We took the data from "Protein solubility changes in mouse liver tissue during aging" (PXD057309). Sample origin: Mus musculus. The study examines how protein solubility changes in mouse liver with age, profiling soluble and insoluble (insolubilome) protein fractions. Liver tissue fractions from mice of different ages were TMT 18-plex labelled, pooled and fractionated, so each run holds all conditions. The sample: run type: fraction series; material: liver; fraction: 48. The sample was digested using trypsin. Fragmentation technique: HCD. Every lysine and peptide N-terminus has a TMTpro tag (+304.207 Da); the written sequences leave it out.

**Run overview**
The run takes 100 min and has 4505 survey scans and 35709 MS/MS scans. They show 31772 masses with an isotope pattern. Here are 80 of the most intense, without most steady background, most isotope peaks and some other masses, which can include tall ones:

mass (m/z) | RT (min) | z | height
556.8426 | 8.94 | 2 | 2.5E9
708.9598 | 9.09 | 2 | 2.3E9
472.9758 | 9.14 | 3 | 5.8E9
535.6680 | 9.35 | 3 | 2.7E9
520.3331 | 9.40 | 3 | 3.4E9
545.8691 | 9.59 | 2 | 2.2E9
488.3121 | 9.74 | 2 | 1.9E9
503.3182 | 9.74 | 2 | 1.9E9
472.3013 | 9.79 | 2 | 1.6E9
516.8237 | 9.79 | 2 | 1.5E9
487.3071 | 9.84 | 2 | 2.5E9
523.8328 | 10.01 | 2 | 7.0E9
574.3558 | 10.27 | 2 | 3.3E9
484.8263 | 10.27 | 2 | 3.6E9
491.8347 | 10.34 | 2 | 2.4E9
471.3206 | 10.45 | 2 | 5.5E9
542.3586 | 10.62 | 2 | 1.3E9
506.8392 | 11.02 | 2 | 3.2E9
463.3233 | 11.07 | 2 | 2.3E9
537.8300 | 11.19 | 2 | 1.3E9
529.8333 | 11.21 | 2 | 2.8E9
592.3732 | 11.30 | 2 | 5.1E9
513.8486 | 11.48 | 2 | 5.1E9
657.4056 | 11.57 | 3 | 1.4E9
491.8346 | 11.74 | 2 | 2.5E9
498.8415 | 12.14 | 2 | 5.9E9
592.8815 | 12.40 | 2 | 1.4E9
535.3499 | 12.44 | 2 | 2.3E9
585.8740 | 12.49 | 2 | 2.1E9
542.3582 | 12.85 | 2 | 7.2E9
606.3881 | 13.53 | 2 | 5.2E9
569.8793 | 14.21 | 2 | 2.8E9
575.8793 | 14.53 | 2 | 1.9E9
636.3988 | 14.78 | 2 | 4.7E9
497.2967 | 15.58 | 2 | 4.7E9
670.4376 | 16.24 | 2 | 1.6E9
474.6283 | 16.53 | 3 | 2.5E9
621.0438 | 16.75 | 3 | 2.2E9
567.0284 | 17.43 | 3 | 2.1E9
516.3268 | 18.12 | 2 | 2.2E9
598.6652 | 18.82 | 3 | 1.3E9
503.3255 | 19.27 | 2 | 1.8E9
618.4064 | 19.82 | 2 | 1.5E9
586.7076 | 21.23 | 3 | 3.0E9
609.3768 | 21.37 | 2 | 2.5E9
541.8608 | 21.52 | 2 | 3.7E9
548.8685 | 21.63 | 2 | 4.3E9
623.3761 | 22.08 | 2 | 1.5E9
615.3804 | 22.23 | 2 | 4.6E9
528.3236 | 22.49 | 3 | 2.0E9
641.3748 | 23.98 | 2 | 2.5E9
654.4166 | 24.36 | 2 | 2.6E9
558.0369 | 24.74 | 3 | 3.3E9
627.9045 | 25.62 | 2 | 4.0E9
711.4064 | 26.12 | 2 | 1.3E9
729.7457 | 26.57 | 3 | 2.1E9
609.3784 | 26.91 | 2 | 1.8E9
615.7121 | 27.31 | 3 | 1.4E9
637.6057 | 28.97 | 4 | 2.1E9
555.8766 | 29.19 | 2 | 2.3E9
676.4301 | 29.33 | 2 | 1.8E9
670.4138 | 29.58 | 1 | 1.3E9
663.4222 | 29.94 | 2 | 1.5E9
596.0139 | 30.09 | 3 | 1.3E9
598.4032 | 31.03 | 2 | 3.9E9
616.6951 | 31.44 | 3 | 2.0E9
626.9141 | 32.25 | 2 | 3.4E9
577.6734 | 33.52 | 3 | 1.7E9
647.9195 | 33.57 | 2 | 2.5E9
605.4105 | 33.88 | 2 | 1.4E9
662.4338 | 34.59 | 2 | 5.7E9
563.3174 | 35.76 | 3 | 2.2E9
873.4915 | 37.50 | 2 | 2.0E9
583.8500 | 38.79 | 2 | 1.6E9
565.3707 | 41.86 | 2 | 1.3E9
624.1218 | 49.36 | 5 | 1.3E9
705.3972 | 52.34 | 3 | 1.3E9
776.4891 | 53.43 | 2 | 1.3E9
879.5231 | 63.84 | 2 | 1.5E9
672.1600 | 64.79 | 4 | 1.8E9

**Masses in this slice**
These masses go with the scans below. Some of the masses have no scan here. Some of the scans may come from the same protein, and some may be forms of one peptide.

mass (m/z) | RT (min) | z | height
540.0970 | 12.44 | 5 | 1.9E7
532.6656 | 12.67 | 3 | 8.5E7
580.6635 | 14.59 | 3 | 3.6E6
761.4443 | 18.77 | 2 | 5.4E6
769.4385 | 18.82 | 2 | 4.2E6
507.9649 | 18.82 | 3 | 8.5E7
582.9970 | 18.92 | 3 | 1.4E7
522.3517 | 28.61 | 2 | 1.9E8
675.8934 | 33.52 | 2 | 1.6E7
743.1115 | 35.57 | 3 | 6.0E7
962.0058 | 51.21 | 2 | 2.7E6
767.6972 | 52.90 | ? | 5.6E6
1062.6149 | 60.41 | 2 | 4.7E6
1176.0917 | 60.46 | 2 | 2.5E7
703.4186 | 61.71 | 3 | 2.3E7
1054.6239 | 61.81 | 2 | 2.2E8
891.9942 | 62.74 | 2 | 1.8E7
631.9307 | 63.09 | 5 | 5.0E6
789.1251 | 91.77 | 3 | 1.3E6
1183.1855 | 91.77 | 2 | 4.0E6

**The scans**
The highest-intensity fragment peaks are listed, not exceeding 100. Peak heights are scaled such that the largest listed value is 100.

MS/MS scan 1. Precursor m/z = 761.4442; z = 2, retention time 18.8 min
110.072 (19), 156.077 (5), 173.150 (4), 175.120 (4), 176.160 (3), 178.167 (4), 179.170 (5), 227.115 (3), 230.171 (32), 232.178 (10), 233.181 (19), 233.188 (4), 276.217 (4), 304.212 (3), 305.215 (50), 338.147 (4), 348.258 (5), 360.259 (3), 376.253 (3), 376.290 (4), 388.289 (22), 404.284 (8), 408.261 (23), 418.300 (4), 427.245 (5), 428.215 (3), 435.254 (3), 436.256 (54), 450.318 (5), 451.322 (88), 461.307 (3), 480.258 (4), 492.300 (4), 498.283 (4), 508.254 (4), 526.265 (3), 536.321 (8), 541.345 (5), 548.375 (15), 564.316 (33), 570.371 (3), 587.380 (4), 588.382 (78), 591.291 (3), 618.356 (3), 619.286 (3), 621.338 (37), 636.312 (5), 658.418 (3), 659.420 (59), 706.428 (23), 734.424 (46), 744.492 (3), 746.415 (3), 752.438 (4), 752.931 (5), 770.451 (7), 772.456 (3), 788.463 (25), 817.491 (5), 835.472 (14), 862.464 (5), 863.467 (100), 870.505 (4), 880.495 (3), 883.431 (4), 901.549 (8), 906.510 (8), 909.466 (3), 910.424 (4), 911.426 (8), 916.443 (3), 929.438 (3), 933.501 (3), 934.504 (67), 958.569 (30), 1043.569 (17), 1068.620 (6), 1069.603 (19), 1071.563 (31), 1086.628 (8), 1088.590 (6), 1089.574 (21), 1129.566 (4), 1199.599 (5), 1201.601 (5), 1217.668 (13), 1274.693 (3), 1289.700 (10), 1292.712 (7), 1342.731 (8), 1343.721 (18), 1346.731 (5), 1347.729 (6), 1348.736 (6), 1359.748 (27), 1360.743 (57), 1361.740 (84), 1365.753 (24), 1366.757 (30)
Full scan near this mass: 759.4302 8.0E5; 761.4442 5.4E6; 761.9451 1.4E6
Best candidate: MQGLEAHK - almost certain, 99%
Source protein: Tricarboxylate transport protein, mitochondrial (Slc25a1, Q8JZU2)
Matched peaks:
Imm-H	110.072
intact tag	305.215
int EAH	338.147
a(1)	408.261
int QGLE	428.215
b(1)	436.256
y(1)	451.322
a(2)	536.321
b(2)	564.316
y(2)-18	570.371
y(2)	588.382
b(3)	621.338
y(3)	659.420
a(4)	706.428
b(4)	734.424
parent-18(2+)	752.438
parent-17(2+)	752.931
y(4)-18	770.451
y(4)	788.463
a(5)	835.472
b(5)	863.467
y(5)	901.549
a(6)	906.510
b(6)	934.504
y(6)	958.569
a(7)	1043.569
y(7)-18	1068.620
y(7)-17	1069.603
b(7)	1071.563
y(7)	1086.628

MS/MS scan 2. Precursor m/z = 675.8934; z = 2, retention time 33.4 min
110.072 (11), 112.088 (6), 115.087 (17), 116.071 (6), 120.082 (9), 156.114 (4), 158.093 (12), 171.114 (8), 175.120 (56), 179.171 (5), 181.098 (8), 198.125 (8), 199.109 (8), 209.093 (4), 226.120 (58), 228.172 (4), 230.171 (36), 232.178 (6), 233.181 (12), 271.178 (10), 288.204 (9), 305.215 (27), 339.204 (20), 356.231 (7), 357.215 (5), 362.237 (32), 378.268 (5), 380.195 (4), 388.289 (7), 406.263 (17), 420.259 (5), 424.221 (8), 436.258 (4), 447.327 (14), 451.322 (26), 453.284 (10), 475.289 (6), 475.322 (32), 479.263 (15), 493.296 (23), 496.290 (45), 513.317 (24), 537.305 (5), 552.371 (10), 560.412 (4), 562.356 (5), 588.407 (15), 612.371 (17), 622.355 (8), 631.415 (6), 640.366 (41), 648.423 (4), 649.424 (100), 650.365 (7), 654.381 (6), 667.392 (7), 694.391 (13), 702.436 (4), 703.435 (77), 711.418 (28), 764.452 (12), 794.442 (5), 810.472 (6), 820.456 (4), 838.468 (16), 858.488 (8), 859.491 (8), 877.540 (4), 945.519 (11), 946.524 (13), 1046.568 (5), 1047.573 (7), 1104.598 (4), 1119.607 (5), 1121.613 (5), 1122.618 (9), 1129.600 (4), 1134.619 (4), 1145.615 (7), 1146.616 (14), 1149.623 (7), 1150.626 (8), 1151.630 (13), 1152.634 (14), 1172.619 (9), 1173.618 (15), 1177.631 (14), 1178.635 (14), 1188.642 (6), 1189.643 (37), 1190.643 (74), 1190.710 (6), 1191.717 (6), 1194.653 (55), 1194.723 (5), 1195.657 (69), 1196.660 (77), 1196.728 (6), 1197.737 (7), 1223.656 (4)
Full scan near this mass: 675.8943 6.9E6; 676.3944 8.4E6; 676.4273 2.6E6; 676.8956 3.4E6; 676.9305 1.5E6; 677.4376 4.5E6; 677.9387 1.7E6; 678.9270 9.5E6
Best candidate: TSFPTPQLR - almost certain, 99%
Source protein: cGMP-inhibited 3',5'-cyclic phosphodiesterase 3B (Pde3b, Q61409)
Matched peaks:
Imm-R-17	112.088
Imm-F	120.082
y(1)-17	158.093
y(1)	175.120
y(2)-17	271.178
y(2)	288.204
intact tag	305.215
int PQL	339.204
a(1)	378.268
b(1)	406.263
int PTPQ	424.221
b(2)-18	475.289
b(2)	493.296
y(4)-17	496.290
y(4)	513.317
int PTPQL	537.305
a(3)	612.371
b(3)-18	622.355
b(3)	640.366
y(6)-17	694.391
y(6)	711.418
a(5)	810.472
b(5)-18	820.456
b(5)	838.468
y(7)	858.488
y(7) M+1	859.491
y(8)	945.519
y(8) M+1	946.524
Likely also present: GIIDPTK (2+), giving y(1) 451.322, b(2) 475.322, y(2) 552.371, b(3) 588.407, y(3) 649.424, b(4) 703.435, y(4) 764.452, y(5) 877.540

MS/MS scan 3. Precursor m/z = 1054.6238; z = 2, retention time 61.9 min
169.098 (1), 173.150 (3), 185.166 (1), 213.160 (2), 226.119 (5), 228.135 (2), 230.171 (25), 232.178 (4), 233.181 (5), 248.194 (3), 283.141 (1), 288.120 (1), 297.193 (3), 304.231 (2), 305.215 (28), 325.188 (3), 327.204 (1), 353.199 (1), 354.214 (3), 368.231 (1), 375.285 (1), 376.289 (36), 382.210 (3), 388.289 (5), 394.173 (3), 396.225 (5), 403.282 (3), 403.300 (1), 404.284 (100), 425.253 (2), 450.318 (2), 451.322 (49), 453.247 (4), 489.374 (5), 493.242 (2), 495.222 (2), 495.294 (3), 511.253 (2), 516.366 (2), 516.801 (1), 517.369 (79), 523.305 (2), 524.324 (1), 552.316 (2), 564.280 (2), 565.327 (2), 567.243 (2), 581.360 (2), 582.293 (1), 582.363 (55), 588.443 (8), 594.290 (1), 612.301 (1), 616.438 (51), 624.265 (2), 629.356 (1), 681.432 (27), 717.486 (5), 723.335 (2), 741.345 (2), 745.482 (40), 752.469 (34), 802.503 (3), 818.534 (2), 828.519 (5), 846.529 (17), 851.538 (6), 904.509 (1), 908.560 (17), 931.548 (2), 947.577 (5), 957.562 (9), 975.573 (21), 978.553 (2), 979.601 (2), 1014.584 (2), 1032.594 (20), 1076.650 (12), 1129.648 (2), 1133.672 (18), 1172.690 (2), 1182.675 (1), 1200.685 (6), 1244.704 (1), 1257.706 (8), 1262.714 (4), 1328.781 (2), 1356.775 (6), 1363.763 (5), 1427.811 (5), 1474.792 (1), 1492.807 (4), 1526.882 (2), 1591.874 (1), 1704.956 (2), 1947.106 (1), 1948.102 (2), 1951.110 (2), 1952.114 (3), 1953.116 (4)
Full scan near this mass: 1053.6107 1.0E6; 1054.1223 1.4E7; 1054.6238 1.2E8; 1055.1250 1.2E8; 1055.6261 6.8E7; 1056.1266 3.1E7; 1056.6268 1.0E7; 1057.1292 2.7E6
Best candidate: VLVETEGPAGVAVMK - almost certain, 99%
Source protein: Enoyl-CoA delta isomerase 1, mitochondrial (Eci1, P42125)
Matched peaks:
int PA	169.098
int LV-28	185.166
int LV	213.160
int GPA	226.119
int AGV	228.135
int GPAG	283.141
int TEG	288.120
intact tag	305.215
int PAGV	325.188
int GVAV	327.204
a(1)	376.289
int PAGVA	396.225
b(1)	404.284
y(1)	451.322
a(2)	489.374
int PAGVAV	495.294
b(2)	517.369
y(2)	582.363
a(3)	588.443
b(3)	616.438
y(3)	681.432
a(4)	717.486
b(4)	745.482
y(4)	752.469
a(5)	818.534
b(5)-18	828.519
b(5)	846.529
y(5)	851.538
y(6)	908.560
a(6)	947.577
b(6)-18	957.562
b(6)	975.573
y(7)	979.601
b(7)-18	1014.584
b(7)	1032.594
y(8)	1076.650
b(8)	1129.648
y(9)	1133.672
a(9)	1172.690
b(9)-18	1182.675
b(9)	1200.685
y(10)-18	1244.704
b(10)	1257.706
y(10)	1262.714
a(11)	1328.781
b(11)	1356.775
y(11)	1363.763
b(12)	1427.811
y(12)-18	1474.792
y(12)	1492.807
b(13)	1526.882
y(13)	1591.874
y(14)	1704.956

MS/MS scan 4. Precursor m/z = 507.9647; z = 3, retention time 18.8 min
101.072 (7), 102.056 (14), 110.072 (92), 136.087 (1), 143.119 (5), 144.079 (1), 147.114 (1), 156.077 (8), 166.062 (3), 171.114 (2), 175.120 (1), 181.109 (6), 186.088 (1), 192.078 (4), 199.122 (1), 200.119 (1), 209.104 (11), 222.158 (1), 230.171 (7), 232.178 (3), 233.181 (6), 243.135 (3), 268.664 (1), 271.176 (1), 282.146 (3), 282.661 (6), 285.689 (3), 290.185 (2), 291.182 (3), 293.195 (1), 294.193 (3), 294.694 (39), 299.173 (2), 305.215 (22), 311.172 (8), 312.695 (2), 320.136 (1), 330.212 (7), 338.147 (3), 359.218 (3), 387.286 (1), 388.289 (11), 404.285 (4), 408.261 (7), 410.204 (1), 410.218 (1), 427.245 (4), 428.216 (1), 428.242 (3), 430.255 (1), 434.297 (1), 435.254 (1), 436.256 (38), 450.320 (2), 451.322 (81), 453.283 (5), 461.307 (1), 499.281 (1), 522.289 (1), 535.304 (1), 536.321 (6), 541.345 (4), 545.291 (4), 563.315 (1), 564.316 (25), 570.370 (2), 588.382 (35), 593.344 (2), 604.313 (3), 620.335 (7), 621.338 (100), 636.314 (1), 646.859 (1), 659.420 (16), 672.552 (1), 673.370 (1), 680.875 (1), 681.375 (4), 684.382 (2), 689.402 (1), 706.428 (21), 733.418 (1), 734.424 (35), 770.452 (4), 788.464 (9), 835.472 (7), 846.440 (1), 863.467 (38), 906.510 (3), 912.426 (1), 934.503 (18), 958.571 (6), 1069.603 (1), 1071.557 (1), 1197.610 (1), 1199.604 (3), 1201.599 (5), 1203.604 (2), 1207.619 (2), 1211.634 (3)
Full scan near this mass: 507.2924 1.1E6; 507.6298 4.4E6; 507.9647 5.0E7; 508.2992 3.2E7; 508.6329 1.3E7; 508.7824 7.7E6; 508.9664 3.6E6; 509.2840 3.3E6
The same neutral mass as scan 1, in a different charge state and at about the same time. Shared peaks include scan 1's b(5), b(6), b(7), y(1), y(2), y(3), y(4) and y(6).
Best candidate: MQGLEAHK - almost certain, 99%
Source protein: Tricarboxylate transport protein, mitochondrial (Slc25a1, Q8JZU2)
Matched peaks:
Imm-Q	101.072
Imm-E	102.056
Imm-H	110.072
int GL-28	143.119
int GL	171.114
int AH-28	181.109
int QG	186.088
int AH	209.104
int LE	243.135
y(2)(2+)	294.694
int QGL	299.173
intact tag	305.215
int EAH-18	320.136
y(3)(2+)	330.212
int EAH	338.147
a(1)	408.261
int QGLE	428.216
y(1)-17	434.297
b(1)	436.256
y(1)	451.322
y(7)-17(2+)	535.304
a(2)	536.321
b(2)	564.316
y(2)-18	570.370
y(2)	588.382
a(3)	593.344
b(3)-17	604.313
b(3)	621.338
y(3)	659.420
a(4)	706.428
b(4)	734.424
y(4)-18	770.452
y(4)	788.464
a(5)	835.472
b(5)-17	846.440
b(5)	863.467
a(6)	906.510
b(6)	934.503
y(6)	958.571
y(7)-17	1069.603
b(7)	1071.557

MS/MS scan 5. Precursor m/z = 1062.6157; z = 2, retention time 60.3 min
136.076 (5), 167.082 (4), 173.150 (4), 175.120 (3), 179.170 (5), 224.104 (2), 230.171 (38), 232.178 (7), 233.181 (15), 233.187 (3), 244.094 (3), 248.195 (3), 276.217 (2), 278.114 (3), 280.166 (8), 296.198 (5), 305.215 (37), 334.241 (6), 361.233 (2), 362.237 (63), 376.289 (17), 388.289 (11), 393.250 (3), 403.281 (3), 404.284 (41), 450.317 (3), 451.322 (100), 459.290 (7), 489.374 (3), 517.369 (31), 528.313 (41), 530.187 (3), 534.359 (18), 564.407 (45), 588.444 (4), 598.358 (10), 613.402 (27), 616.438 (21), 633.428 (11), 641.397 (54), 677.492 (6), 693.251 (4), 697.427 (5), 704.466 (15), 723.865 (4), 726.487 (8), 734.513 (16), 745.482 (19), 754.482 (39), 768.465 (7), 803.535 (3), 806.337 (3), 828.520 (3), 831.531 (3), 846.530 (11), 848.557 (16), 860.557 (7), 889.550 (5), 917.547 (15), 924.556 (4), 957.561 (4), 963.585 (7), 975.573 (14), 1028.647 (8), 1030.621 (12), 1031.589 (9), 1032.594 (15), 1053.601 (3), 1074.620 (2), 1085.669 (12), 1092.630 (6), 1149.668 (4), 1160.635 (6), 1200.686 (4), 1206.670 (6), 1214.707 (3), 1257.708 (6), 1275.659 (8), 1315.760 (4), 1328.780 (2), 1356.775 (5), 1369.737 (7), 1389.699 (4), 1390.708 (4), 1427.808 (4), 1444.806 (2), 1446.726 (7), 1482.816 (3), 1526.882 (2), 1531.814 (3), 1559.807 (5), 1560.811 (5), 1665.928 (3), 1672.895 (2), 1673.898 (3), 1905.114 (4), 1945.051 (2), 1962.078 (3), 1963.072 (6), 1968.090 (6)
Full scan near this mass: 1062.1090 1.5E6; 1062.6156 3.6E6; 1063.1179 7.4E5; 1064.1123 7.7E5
Against scan 3, this peptide measures about 15.98 Da heavier. Recurring here: scan 3's b(6), b(7), b(9), b(10), b(11), b(12), b(13) and y(1). Shifted by that mass: that scan's y(2) to 598.358, y(3) to 697.427, y(4) to 768.465, y(6) to 924.556, y(9) to 1149.668.
Best candidate: VLVETEGPAGVAVM[Oxidation]K - highly likely, 90%
Source protein: Enoyl-CoA delta isomerase 1, mitochondrial (Eci1, P42125)
Matched peaks:
intact tag	305.215
a(1)	376.289
b(1)	404.284
y(1)	451.322
a(2)	489.374
b(2)	517.369
y(2)-64	534.359
a(3)	588.444
y(2)	598.358
b(3)	616.438
y(3)-64	633.428
y(3)	697.427
y(4)-64	704.466
b(4)	745.482
y(4)	768.465
y(5)-64	803.535
b(5)-18	828.520
b(5)	846.530
y(6)-64	860.557
y(6)	924.556
b(6)-18	957.561
b(6)	975.573
y(8)-64	1028.647
parent-64(2+)	1030.621
b(7)	1032.594
y(9)-64	1085.669
y(9)	1149.668
b(9)	1200.686
y(10)-64	1214.707
b(10)	1257.708
y(11)-64	1315.760
a(11)	1328.780
b(11)	1356.775
b(12)	1427.808
y(12)-64	1444.806
b(13)	1526.882

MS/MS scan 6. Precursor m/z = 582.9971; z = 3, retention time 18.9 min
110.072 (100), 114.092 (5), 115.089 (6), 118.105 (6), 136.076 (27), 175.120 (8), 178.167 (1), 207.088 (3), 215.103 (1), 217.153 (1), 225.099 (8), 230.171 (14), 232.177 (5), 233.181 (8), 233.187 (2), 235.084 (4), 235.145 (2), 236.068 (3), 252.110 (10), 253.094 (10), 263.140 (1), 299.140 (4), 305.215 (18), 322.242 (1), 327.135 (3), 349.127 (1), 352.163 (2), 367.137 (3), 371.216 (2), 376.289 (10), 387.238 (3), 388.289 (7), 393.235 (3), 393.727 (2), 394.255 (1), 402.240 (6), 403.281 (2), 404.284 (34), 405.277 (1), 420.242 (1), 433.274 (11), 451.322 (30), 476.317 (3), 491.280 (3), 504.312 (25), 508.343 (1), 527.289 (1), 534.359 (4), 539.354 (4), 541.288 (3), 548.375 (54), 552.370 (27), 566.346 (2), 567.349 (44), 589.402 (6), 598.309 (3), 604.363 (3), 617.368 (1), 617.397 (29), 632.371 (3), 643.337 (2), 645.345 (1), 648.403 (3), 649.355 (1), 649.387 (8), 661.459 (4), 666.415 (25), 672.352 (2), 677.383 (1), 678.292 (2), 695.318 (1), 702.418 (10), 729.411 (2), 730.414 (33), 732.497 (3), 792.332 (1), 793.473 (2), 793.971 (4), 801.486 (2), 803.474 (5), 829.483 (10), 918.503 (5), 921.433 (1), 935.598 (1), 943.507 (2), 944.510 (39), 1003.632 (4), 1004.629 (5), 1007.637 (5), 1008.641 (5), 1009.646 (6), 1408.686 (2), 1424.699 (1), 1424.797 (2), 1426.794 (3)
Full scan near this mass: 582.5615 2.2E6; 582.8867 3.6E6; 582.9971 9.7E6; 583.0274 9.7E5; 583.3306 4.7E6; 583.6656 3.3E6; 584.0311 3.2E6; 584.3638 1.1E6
Best candidate: VYYVDHNTK - almost certain, 99%
Source protein: NEDD4-like E3 ubiquitin-protein ligase WWP2 (Wwp2, Q9DBH0)
Matched peaks:
Imm-H	110.072
Imm-Y	136.076
int VD	215.103
int DH-28	225.099
int YV-28	235.145
int HN	252.110
int DH	253.094
int YV	263.140
int YY-28	299.140
intact tag	305.215
int YY	327.135
int VDH	352.163
int DHN	367.137
a(1)	376.289
y(4)-18(2+)	393.235
y(4)-17(2+)	393.727
y(4)(2+)	402.240
b(1)	404.284
y(1)	451.322
y(2)-18	534.359
a(2)	539.354
b(6)(2+)	541.288
y(2)	552.370
b(2)	567.349
b(7)(2+)	598.309
y(3)-18	648.403
y(3)-17	649.387
y(3)	666.415
y(8)(2+)	672.352
a(3)	702.418
b(3)	730.414
a(4)	801.486
y(4)	803.474
b(4)	829.483
y(5)	918.503
b(5)	944.510

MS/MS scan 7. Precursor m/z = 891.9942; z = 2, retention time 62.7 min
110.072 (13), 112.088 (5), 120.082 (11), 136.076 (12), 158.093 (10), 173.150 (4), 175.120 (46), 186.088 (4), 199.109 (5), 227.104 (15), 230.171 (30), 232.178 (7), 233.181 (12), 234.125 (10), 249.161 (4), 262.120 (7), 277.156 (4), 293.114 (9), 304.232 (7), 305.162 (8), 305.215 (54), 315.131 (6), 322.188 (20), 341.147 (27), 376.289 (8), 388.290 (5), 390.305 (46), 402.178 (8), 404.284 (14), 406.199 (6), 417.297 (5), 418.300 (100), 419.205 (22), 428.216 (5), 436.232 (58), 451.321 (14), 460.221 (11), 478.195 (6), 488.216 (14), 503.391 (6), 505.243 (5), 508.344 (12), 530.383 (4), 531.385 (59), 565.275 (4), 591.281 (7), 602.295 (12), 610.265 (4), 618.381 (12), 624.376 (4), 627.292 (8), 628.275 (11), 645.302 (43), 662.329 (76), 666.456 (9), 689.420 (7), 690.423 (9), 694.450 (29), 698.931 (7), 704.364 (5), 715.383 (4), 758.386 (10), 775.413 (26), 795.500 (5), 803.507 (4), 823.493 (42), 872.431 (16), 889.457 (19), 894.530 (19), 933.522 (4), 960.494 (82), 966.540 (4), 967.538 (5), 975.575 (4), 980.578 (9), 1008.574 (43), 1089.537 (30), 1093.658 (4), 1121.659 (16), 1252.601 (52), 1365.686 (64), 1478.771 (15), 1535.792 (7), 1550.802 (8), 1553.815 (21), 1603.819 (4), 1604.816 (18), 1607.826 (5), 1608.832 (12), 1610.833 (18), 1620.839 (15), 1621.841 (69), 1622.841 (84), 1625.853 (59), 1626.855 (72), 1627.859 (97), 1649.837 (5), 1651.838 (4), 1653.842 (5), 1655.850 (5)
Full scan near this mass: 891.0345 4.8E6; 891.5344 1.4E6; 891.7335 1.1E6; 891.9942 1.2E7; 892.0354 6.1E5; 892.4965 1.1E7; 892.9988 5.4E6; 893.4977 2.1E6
Best candidate: LLYEANLPENFR - almost certain, 99%
Source protein: Stromal membrane-associated protein 1 (Smap1, Q91VZ6)
Matched peaks:
Imm-R-17	112.088
Imm-F	120.082
Imm-Y	136.076
y(1)-17	158.093
y(1)	175.120
int AN	186.088
int PE-28	199.109
int PE	227.104
int NF-28	234.125
int LY-28	249.161
int NF	262.120
int LY	277.156
int YE	293.114
y(2)-17	305.162
intact tag	305.215
int EAN	315.131
y(2)	322.188
int PEN	341.147
a(1)	390.305
int LYE	406.199
b(1)	418.300
y(3)-17	419.205
int EANL	428.216
y(3)	436.232
int YEAN	478.195
int PENF	488.216
a(2)	503.391
b(2)	531.385
y(4)	565.275
y(5)-17	645.302
y(5)	662.329
a(3)	666.456
b(3)	694.450
y(6)-17	758.386
y(6)	775.413
a(4)	795.500
b(4)	823.493
y(7)-17	872.431
y(7)	889.457
b(5)	894.530
y(8)	960.494
a(6)	980.578
b(6)	1008.574
y(9)	1089.537
a(7)	1093.658
b(7)	1121.659
y(10)	1252.601
y(11)	1365.686

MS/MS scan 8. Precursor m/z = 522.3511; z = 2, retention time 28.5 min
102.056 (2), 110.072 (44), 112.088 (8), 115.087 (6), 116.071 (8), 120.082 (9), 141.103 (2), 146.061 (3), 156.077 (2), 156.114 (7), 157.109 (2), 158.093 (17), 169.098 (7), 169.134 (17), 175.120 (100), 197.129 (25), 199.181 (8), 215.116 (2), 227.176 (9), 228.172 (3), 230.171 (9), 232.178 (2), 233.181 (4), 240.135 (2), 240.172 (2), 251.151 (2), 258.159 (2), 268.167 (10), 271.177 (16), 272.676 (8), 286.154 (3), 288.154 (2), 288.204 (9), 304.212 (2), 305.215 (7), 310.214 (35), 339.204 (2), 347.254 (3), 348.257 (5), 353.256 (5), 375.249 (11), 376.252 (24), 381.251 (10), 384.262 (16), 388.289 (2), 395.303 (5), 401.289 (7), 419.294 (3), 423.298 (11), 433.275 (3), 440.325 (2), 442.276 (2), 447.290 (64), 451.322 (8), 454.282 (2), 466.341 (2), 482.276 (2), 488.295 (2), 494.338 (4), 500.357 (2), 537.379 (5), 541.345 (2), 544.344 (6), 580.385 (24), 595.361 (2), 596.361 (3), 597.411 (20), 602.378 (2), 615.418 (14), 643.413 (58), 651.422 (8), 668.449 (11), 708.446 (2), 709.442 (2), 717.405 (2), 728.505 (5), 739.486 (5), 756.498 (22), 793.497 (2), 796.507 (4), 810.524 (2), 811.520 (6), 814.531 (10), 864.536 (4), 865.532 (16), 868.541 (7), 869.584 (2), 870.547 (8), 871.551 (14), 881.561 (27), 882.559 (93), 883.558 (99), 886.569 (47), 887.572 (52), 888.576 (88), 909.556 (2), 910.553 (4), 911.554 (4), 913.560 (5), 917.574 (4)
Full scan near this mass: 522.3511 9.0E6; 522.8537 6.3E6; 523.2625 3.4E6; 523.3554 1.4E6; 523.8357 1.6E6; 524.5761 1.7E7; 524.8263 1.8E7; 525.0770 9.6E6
Best candidate: AAPVLLR - almost certain, 99%
Source protein: Vitamin K epoxide reductase complex subunit 1-like protein 1 (Vkorc1l1, Q6TEK5)
Matched peaks:
Imm-R-17	112.088
y(1)-18	157.109
y(1)-17	158.093
y(1)	175.120
int APV	268.167
y(2)-17	271.177
y(2)	288.204
intact tag	305.215
int PVL	310.214
a(1)	348.257
b(1)	376.252
int APVL	381.251
y(3)-17	384.262
y(3)	401.289
a(2)	419.294
int PVLL	423.298
b(2)	447.290
y(4)	500.357
b(3)	544.344
y(5)-17	580.385
y(5)	597.411
a(4)	615.418
b(4)	643.413
y(6)-17	651.422
y(6)	668.449
a(5)	728.505
b(5)	756.498
b(6)	869.584

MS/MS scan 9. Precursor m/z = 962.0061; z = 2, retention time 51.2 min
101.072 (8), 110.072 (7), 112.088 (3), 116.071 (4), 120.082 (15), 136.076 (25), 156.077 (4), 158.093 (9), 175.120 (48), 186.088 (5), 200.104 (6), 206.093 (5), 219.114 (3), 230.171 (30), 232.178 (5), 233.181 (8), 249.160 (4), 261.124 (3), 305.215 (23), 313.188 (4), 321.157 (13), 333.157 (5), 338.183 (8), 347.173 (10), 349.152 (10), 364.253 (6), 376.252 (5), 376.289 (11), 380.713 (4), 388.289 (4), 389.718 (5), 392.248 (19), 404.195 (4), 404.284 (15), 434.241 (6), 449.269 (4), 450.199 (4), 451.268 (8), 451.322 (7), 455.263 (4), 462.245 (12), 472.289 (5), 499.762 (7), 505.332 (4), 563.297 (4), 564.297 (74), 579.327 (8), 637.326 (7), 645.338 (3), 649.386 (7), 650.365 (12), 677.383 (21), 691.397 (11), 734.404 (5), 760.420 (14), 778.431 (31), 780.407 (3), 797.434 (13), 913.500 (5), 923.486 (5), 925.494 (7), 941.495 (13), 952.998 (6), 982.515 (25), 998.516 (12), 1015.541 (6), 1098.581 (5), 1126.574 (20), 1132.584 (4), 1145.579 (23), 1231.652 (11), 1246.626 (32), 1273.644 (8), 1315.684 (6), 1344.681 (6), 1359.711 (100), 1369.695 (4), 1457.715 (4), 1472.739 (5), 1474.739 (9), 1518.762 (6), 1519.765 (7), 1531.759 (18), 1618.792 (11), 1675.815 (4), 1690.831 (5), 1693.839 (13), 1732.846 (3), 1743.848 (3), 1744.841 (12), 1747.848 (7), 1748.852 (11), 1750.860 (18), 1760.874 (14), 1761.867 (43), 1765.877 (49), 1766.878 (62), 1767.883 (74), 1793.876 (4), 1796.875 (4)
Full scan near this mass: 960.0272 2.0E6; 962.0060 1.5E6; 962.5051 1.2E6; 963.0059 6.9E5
Best candidate: SGDITYGQFAQLYR - almost certain, 99%
Source protein: 1-phosphatidylinositol 4,5-bisphosphate phosphodiesterase gamma-1 (Plcg1, Q62077)
Matched peaks:
Imm-Q	101.072
Imm-R-17	112.088
Imm-F	120.082
Imm-Y	136.076
y(1)-17	158.093
y(1)	175.120
int GQ	186.088
int AQ	200.104
int FA	219.114
intact tag	305.215
int AQL	313.188
y(2)-17	321.157
int GQF	333.157
y(2)	338.183
int QFA	347.173
int YGQ	349.152
a(1)	364.253
b(1)	392.248
int GQFA	404.195
y(3)-17	434.241
b(2)	449.269
int TYGQ	450.199
y(3)	451.268
b(3)	564.297
y(4)	579.327
a(4)	649.386
y(5)	650.365
b(4)	677.383
b(5)-18	760.420
b(5)	778.431
y(6)-17	780.407
y(6)	797.434
a(6)	913.500
b(6)-18	923.486
y(7)	925.494
b(6)	941.495
parent-18(2+)	952.998
y(8)	982.515
b(7)	998.516
a(8)	1098.581
b(8)	1126.574
y(9)	1145.579
y(10)	1246.626
b(9)	1273.644
b(10)	1344.681
y(11)	1359.711
y(12)-17	1457.715
b(11)	1472.739
y(12)	1474.739
y(13)	1531.759

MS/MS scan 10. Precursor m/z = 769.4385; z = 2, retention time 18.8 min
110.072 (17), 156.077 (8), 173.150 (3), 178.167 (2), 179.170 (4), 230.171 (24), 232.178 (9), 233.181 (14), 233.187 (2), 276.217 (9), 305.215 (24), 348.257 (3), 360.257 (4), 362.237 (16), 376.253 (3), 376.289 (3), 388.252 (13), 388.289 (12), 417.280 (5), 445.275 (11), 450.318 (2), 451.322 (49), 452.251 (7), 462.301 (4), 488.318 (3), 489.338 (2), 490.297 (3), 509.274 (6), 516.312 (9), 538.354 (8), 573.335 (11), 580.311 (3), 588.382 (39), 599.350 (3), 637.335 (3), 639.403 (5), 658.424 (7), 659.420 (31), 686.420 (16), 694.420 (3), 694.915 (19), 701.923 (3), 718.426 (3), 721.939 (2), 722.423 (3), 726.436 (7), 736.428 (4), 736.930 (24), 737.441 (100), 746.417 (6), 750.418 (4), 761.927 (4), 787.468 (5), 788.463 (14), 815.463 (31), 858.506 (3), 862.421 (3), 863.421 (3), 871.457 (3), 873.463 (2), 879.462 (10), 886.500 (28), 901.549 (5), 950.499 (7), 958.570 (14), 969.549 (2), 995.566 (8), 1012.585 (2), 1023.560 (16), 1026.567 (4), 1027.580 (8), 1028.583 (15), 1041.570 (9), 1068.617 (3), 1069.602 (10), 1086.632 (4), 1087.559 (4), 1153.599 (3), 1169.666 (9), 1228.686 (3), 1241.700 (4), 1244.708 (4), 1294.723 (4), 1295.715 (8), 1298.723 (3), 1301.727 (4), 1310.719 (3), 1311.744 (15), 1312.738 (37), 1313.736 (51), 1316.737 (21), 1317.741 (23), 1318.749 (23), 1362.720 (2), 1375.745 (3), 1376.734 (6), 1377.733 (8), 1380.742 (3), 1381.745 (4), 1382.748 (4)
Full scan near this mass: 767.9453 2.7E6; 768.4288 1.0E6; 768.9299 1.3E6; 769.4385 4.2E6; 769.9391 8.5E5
Compared with scan 1, this peptide measures about 15.99 Da heavier. Recurring here: that scan's y(1), y(2), y(3), y(4), y(5), y(6) and y(7). Moved by the same mass: scan 1's b(1) to 452.251, b(2) to 580.311, b(3) to 637.335, b(4) to 750.418, b(5) to 879.462.
Best candidate: M[Oxidation]QGLEAHK - almost certain, 99%
Source protein: Tricarboxylate transport protein, mitochondrial (Slc25a1, Q8JZU2)
Matched peaks:
Imm-H	110.072
intact tag	305.215
y(1)	451.322
b(1)	452.251
b(2)-64	516.312
b(3)-64	573.335
b(2)	580.311
y(2)	588.382
b(3)	637.335
y(3)	659.420
b(4)-64	686.420
a(4)	722.423
parent-64(2+)	737.441
b(4)	750.418
y(4)	788.463
b(5)-64	815.463
b(5)	879.462
b(6)-64	886.500
y(5)	901.549
b(6)	950.499
y(6)	958.570
b(7)-64	1023.560
y(7)-18	1068.617
y(7)-17	1069.602
y(7)	1086.632
b(7)	1087.559

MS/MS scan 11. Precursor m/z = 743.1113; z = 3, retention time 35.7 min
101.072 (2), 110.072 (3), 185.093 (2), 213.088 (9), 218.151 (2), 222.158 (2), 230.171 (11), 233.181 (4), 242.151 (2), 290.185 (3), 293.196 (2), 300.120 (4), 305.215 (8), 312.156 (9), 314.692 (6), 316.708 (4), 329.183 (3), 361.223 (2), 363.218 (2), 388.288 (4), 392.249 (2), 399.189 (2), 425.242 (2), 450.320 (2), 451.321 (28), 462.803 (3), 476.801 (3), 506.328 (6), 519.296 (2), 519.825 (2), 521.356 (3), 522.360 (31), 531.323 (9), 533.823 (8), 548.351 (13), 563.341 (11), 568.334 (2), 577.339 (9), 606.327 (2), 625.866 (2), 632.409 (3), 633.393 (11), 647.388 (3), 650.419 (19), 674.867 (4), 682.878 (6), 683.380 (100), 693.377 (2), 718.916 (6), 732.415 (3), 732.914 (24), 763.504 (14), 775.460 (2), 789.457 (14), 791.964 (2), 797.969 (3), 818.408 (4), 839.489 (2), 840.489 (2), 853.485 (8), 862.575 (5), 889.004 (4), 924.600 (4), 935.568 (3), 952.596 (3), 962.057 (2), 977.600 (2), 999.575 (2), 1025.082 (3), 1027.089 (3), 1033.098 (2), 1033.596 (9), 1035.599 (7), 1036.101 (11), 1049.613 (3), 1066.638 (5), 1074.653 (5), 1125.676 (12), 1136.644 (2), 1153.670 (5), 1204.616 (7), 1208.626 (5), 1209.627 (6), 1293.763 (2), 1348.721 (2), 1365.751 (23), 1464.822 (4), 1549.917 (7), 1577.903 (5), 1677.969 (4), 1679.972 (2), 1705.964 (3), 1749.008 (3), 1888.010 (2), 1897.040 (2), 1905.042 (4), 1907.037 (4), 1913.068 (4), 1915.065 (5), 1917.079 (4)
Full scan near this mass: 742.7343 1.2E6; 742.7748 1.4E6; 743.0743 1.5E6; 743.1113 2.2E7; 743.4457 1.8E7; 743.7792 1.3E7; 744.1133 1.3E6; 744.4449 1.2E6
Best candidate: SRPPPINSPDVLQAK - almost certain, 99%
Source protein: Protein mono-ADP-ribosyltransferase PARP3 (Parp3, Q3ULW8)
Matched peaks:
Imm-Q	101.072
int SP	185.093
int PD	213.088
int LQ	242.151
int SPD	300.120
intact tag	305.215
int PDV	312.156
b(3)-17(2+)	314.692
b(4)-17(2+)	363.218
b(1)	392.249
int SPDV	399.189
int PDVL	425.242
y(1)	451.321
b(6)(2+)	476.801
int PPPIN	519.296
y(2)	522.360
b(2)-17	531.323
b(7)(2+)	533.823
b(2)	548.351
b(8)-18(2+)	568.334
b(8)(2+)	577.339
int PPPINS	606.327
b(9)(2+)	625.866
y(3)-18	632.409
y(3)-17	633.393
y(3)	650.419
b(10)-17(2+)	674.867
b(10)(2+)	683.380
b(11)(2+)	732.914
y(4)	763.504
b(12)(2+)	789.457
y(12)(2+)	791.964
y(13)(2+)	840.489
b(13)(2+)	853.485
y(5)	862.575
b(14)(2+)	889.004
a(6)	924.600
b(6)-17	935.568
b(6)	952.596
y(6)	977.600
b(7)-17	1049.613
b(7)	1066.638
y(7)	1074.653
a(8)	1125.676
b(8)-17	1136.644
b(8)	1153.670
b(10)-17	1348.721
b(10)	1365.751
b(11)	1464.822
a(12)	1549.917
b(12)	1577.903
a(13)	1677.969
y(13)	1679.972
b(13)	1705.964

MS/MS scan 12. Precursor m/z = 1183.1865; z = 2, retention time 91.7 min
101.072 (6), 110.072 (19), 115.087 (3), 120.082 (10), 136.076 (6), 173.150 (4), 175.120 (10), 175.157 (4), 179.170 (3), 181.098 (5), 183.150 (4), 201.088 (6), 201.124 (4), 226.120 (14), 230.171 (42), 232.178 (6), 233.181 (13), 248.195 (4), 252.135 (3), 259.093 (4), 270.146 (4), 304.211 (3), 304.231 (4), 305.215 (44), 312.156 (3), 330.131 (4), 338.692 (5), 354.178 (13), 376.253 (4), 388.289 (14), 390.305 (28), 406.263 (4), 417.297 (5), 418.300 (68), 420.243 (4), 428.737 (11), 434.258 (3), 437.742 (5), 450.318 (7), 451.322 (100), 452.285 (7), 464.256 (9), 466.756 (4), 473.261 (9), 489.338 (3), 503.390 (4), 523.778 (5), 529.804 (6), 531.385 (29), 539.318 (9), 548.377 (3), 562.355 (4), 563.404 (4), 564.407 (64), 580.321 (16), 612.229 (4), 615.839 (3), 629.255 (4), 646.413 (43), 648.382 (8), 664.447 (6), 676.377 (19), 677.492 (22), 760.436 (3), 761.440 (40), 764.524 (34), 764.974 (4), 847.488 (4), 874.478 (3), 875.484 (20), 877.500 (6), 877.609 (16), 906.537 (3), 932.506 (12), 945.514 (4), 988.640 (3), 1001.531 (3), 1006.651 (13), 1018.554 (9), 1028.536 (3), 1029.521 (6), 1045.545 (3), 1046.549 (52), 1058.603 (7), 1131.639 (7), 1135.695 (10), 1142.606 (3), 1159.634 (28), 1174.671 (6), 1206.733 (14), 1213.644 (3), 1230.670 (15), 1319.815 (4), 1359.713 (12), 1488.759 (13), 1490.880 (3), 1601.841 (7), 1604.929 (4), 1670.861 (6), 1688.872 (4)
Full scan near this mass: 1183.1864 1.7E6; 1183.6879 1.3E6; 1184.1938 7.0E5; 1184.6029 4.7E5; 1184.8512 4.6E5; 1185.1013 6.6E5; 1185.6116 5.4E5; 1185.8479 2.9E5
Best candidate: LLDDNGNIAEELSILK - almost certain, 99%
Source protein: Selenoprotein F (Selenof, Q9ERR7)
Matched peaks:
int AE	201.088
int LS	201.124
int EE	259.093
intact tag	305.215
int AEE	330.131
a(1)	390.305
b(1)	418.300
y(1)	451.322
a(2)	503.390
b(2)	531.385
y(2)	564.407
b(3)	646.413
y(3)	677.492
b(4)	761.440
y(4)	764.524
a(5)	847.488
b(5)	875.484
y(5)	877.609
b(6)	932.506
y(6)-18	988.640
y(6)	1006.651
a(7)	1018.554
b(7)-18	1028.536
b(7)-17	1029.521
b(7)	1046.549
a(8)	1131.639
y(7)	1135.695
b(8)-17	1142.606
b(8)	1159.634
parent-17(2+)	1174.671
y(8)	1206.733
b(9)-17	1213.644
b(9)	1230.670
y(9)	1319.815
b(10)	1359.713
b(11)	1488.759
y(11)	1490.880
b(12)	1601.841
y(12)	1604.929
b(13)-18	1670.861
b(13)	1688.872

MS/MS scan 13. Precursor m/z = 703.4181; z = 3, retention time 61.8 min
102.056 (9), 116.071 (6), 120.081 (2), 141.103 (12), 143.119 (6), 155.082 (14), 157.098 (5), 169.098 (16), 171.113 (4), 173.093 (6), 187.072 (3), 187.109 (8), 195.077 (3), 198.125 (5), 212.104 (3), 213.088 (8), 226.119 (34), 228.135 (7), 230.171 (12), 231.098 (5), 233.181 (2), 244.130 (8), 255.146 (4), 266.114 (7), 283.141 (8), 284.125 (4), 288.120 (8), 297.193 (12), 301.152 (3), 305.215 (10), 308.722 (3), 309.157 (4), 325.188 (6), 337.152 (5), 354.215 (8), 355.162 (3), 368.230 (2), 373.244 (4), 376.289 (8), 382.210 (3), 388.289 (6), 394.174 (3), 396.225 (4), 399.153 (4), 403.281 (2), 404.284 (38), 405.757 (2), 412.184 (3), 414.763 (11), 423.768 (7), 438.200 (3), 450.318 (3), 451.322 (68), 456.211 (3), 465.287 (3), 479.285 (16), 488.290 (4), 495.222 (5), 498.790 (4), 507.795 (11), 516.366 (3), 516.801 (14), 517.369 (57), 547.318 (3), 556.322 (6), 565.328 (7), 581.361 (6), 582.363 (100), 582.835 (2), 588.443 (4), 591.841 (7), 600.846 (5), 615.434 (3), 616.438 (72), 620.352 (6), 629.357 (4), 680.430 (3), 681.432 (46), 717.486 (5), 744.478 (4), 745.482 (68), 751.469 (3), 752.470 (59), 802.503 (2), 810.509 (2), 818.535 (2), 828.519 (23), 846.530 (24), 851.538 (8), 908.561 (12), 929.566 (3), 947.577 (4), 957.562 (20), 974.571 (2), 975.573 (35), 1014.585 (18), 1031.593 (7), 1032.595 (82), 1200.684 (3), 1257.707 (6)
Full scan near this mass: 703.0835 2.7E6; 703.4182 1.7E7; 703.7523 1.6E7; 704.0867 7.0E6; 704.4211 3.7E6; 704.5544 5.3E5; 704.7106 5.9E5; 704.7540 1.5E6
Same neutral mass as scan 3, in a different charge state and at about the same time. Recurring here: that scan's b(9), b(10), y(1), y(2), y(3), y(4), y(5) and y(6).
Best candidate: VLVETEGPAGVAVMK - almost certain, 99%
Source protein: Enoyl-CoA delta isomerase 1, mitochondrial (Eci1, P42125)
Matched peaks:
Imm-E	102.056
int PA-28	141.103
int VA-28	143.119
int GP	155.082
int GV	157.098
int PA	169.098
int VA	171.113
int EG	187.072
int ET-18	213.088
int GPA	226.119
int AGV	228.135
int ET	231.098
int EGP-18	266.114
int GPAG	283.141
int EGP	284.125
int TEG	288.120
intact tag	305.215
int PAGV	325.188
int EGPA	355.162
a(1)	376.289
int PAGVA	396.225
b(1)	404.284
y(1)	451.322
b(2)	517.369
y(2)	582.363
a(3)	588.443
b(3)	616.438
y(3)	681.432
a(4)	717.486
b(4)	745.482
y(4)	752.470
a(5)	818.535
b(5)-18	828.519
b(5)	846.530
y(5)	851.538
y(6)	908.561
a(6)	947.577
b(6)-18	957.562
b(6)	975.573
b(7)-18	1014.585
b(7)	1032.595
b(9)	1200.684
b(10)	1257.707

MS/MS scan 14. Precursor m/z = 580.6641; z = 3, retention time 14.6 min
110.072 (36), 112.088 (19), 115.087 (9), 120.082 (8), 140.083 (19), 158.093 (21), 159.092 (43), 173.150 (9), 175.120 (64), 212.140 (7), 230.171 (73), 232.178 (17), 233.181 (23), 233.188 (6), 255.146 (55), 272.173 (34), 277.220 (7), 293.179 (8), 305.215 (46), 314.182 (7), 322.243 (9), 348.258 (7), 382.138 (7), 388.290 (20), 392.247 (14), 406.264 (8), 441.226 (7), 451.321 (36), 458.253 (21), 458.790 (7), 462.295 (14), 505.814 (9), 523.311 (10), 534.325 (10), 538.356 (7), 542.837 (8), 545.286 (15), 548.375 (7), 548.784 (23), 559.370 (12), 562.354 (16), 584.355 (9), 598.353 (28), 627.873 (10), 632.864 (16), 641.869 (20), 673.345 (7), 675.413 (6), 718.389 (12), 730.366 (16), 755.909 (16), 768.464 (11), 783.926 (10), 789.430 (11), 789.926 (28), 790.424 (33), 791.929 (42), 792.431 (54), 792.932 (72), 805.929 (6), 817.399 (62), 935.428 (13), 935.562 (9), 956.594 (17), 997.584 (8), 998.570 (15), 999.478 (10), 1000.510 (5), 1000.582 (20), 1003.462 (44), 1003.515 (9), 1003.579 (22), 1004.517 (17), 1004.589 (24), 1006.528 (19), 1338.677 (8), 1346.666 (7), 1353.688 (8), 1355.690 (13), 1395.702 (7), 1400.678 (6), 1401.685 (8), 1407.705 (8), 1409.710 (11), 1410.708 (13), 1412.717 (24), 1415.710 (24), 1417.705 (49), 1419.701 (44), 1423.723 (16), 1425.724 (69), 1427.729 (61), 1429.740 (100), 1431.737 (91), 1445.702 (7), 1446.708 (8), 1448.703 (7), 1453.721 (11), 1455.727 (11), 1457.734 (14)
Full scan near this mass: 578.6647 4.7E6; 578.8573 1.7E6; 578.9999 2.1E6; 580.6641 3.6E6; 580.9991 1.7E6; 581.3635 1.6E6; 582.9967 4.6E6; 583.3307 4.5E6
Best candidate: KGESGQSWPR - almost certain, 99%
Source protein: Prostaglandin E synthase 3 (Ptges3, Q9R0Q7)
Matched peaks:
Imm-R-17	112.088
y(1)-17	158.093
Imm-W	159.092
y(1)	175.120
y(2)-17	255.146
y(2)	272.173
intact tag	305.215
y(3)-17	441.226
y(3)	458.253
b(3)(2+)	462.295
b(4)(2+)	505.814
b(5)(2+)	534.325
y(4)	545.286
b(6)(2+)	598.353
b(7)-18(2+)	632.864
b(7)(2+)	641.869
y(5)	673.345
y(6)	730.366
y(7)	817.399
y(9)	1003.462

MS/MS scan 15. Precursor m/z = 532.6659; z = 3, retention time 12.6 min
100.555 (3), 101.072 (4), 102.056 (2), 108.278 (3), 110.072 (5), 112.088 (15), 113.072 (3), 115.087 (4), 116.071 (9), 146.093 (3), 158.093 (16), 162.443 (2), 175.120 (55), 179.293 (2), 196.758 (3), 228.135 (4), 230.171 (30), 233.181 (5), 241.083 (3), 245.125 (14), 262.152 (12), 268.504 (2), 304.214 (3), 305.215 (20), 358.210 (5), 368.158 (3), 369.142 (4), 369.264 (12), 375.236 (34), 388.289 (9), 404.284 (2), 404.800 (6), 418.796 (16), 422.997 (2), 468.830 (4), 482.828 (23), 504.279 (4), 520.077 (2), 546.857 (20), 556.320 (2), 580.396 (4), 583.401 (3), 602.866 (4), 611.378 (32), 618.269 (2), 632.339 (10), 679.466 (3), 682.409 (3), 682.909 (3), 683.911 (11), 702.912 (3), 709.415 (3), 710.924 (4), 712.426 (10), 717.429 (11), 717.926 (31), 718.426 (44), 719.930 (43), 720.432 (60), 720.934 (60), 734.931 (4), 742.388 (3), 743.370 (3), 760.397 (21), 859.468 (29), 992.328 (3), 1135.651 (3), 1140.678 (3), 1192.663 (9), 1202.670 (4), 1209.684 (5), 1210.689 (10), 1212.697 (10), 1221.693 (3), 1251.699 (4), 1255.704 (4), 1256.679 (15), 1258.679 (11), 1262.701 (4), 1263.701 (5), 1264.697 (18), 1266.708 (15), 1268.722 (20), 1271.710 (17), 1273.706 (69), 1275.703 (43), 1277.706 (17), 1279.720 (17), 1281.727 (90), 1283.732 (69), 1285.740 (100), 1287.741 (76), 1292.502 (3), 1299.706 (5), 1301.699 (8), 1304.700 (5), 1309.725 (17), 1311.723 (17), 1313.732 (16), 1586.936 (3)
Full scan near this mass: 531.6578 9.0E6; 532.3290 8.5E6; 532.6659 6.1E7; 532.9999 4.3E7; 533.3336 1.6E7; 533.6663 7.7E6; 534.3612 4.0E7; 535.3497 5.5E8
Best candidate: KVQQELSR - almost certain, 99%
Source protein: Glutathione synthetase (Gss, P51855)
Matched peaks:
Imm-Q	101.072
Imm-E	102.056
Imm-R-17	112.088
y(1)-17	158.093
y(1)	175.120
y(2)-17	245.125
y(2)	262.152
intact tag	305.215
y(3)-17	358.210
b(1)(2+)	369.264
y(3)	375.236
b(2)(2+)	418.796
b(3)(2+)	482.828
y(4)	504.279
b(4)(2+)	546.857
b(5)-17(2+)	602.866
b(5)(2+)	611.378
y(5)	632.339
y(6)-18	742.388
y(6)-17	743.370
y(6)	760.397
y(7)	859.468

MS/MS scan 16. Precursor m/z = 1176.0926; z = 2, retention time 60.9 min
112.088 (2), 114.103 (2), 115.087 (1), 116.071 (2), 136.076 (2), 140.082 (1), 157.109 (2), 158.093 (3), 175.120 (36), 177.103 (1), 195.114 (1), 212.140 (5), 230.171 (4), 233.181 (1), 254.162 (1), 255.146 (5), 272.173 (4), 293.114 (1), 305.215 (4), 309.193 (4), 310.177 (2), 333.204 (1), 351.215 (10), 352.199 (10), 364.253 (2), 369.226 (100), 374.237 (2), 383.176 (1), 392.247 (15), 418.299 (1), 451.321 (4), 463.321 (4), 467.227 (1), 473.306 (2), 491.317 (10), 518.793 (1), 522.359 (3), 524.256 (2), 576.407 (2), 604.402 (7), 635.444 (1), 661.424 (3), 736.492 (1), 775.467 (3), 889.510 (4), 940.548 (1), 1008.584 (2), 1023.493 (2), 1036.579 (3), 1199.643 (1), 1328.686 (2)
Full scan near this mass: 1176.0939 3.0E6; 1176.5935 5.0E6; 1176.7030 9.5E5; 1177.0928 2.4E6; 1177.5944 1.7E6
Best candidate: SVLGNNFYEYYVNDPPR - almost certain, 99%
Source protein: GTP cyclohydrolase 1 feedback regulatory protein (Gchfr, P99025)
Matched peaks:
Imm-R-17	112.088
Imm-Y	136.076
y(1)-18	157.109
y(1)-17	158.093
y(1)	175.120
int PP	195.114
y(2)-18	254.162
y(2)-17	255.146
y(2)	272.173
int YE	293.114
intact tag	305.215
y(3)-18	351.215
y(3)-17	352.199
a(1)	364.253
y(3)	369.226
b(1)	392.247
a(2)	463.321
y(4)-17	467.227
b(2)-18	473.306
b(2)	491.317
a(3)	576.407
b(3)	604.402
b(4)	661.424
b(5)	775.467
b(6)	889.510
a(7)	1008.584
y(8)	1023.493
b(7)	1036.579
b(8)	1199.643
b(9)	1328.686

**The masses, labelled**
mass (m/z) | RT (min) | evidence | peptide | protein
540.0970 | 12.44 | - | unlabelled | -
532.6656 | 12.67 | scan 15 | KVQQELSR | Gss
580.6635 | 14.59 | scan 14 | KGESGQSWPR | Ptges3
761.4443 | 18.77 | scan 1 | MQGLEAHK | Slc25a1
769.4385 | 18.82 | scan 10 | M[Oxidation]QGLEAHK | Slc25a1
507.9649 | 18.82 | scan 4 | MQGLEAHK | Slc25a1
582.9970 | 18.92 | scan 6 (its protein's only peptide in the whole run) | VYYVDHNTK | Wwp2 (rests on one peptide)
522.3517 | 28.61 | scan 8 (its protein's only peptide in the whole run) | AAPVLLR | Vkorc1l1 (rests on one peptide)
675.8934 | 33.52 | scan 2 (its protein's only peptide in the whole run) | TSFPTPQLR | Pde3b (rests on one peptide)
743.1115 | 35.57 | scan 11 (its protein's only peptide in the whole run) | SRPPPINSPDVLQAK | Parp3 (rests on one peptide)
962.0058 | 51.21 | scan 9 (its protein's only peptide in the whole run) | SGDITYGQFAQLYR | Plcg1 (rests on one peptide)
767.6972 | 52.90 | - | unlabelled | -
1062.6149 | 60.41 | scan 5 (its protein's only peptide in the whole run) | VLVETEGPAGVAVM[Oxidation]K | Eci1 (rests on one peptide)
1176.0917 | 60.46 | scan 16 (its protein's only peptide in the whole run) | SVLGNNFYEYYVNDPPR | Gchfr (rests on one peptide)
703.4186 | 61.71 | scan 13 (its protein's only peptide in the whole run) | VLVETEGPAGVAVMK | Eci1 (rests on one peptide)
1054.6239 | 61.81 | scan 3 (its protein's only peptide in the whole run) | VLVETEGPAGVAVMK | Eci1 (rests on one peptide)
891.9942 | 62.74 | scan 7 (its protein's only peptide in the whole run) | LLYEANLPENFR | Smap1 (rests on one peptide)
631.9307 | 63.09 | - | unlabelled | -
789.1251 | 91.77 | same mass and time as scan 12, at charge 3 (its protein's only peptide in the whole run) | LLDDNGNIAEELSILK | Selenof (rests on one peptide)
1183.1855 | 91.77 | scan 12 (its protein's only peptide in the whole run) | LLDDNGNIAEELSILK | Selenof (rests on one peptide)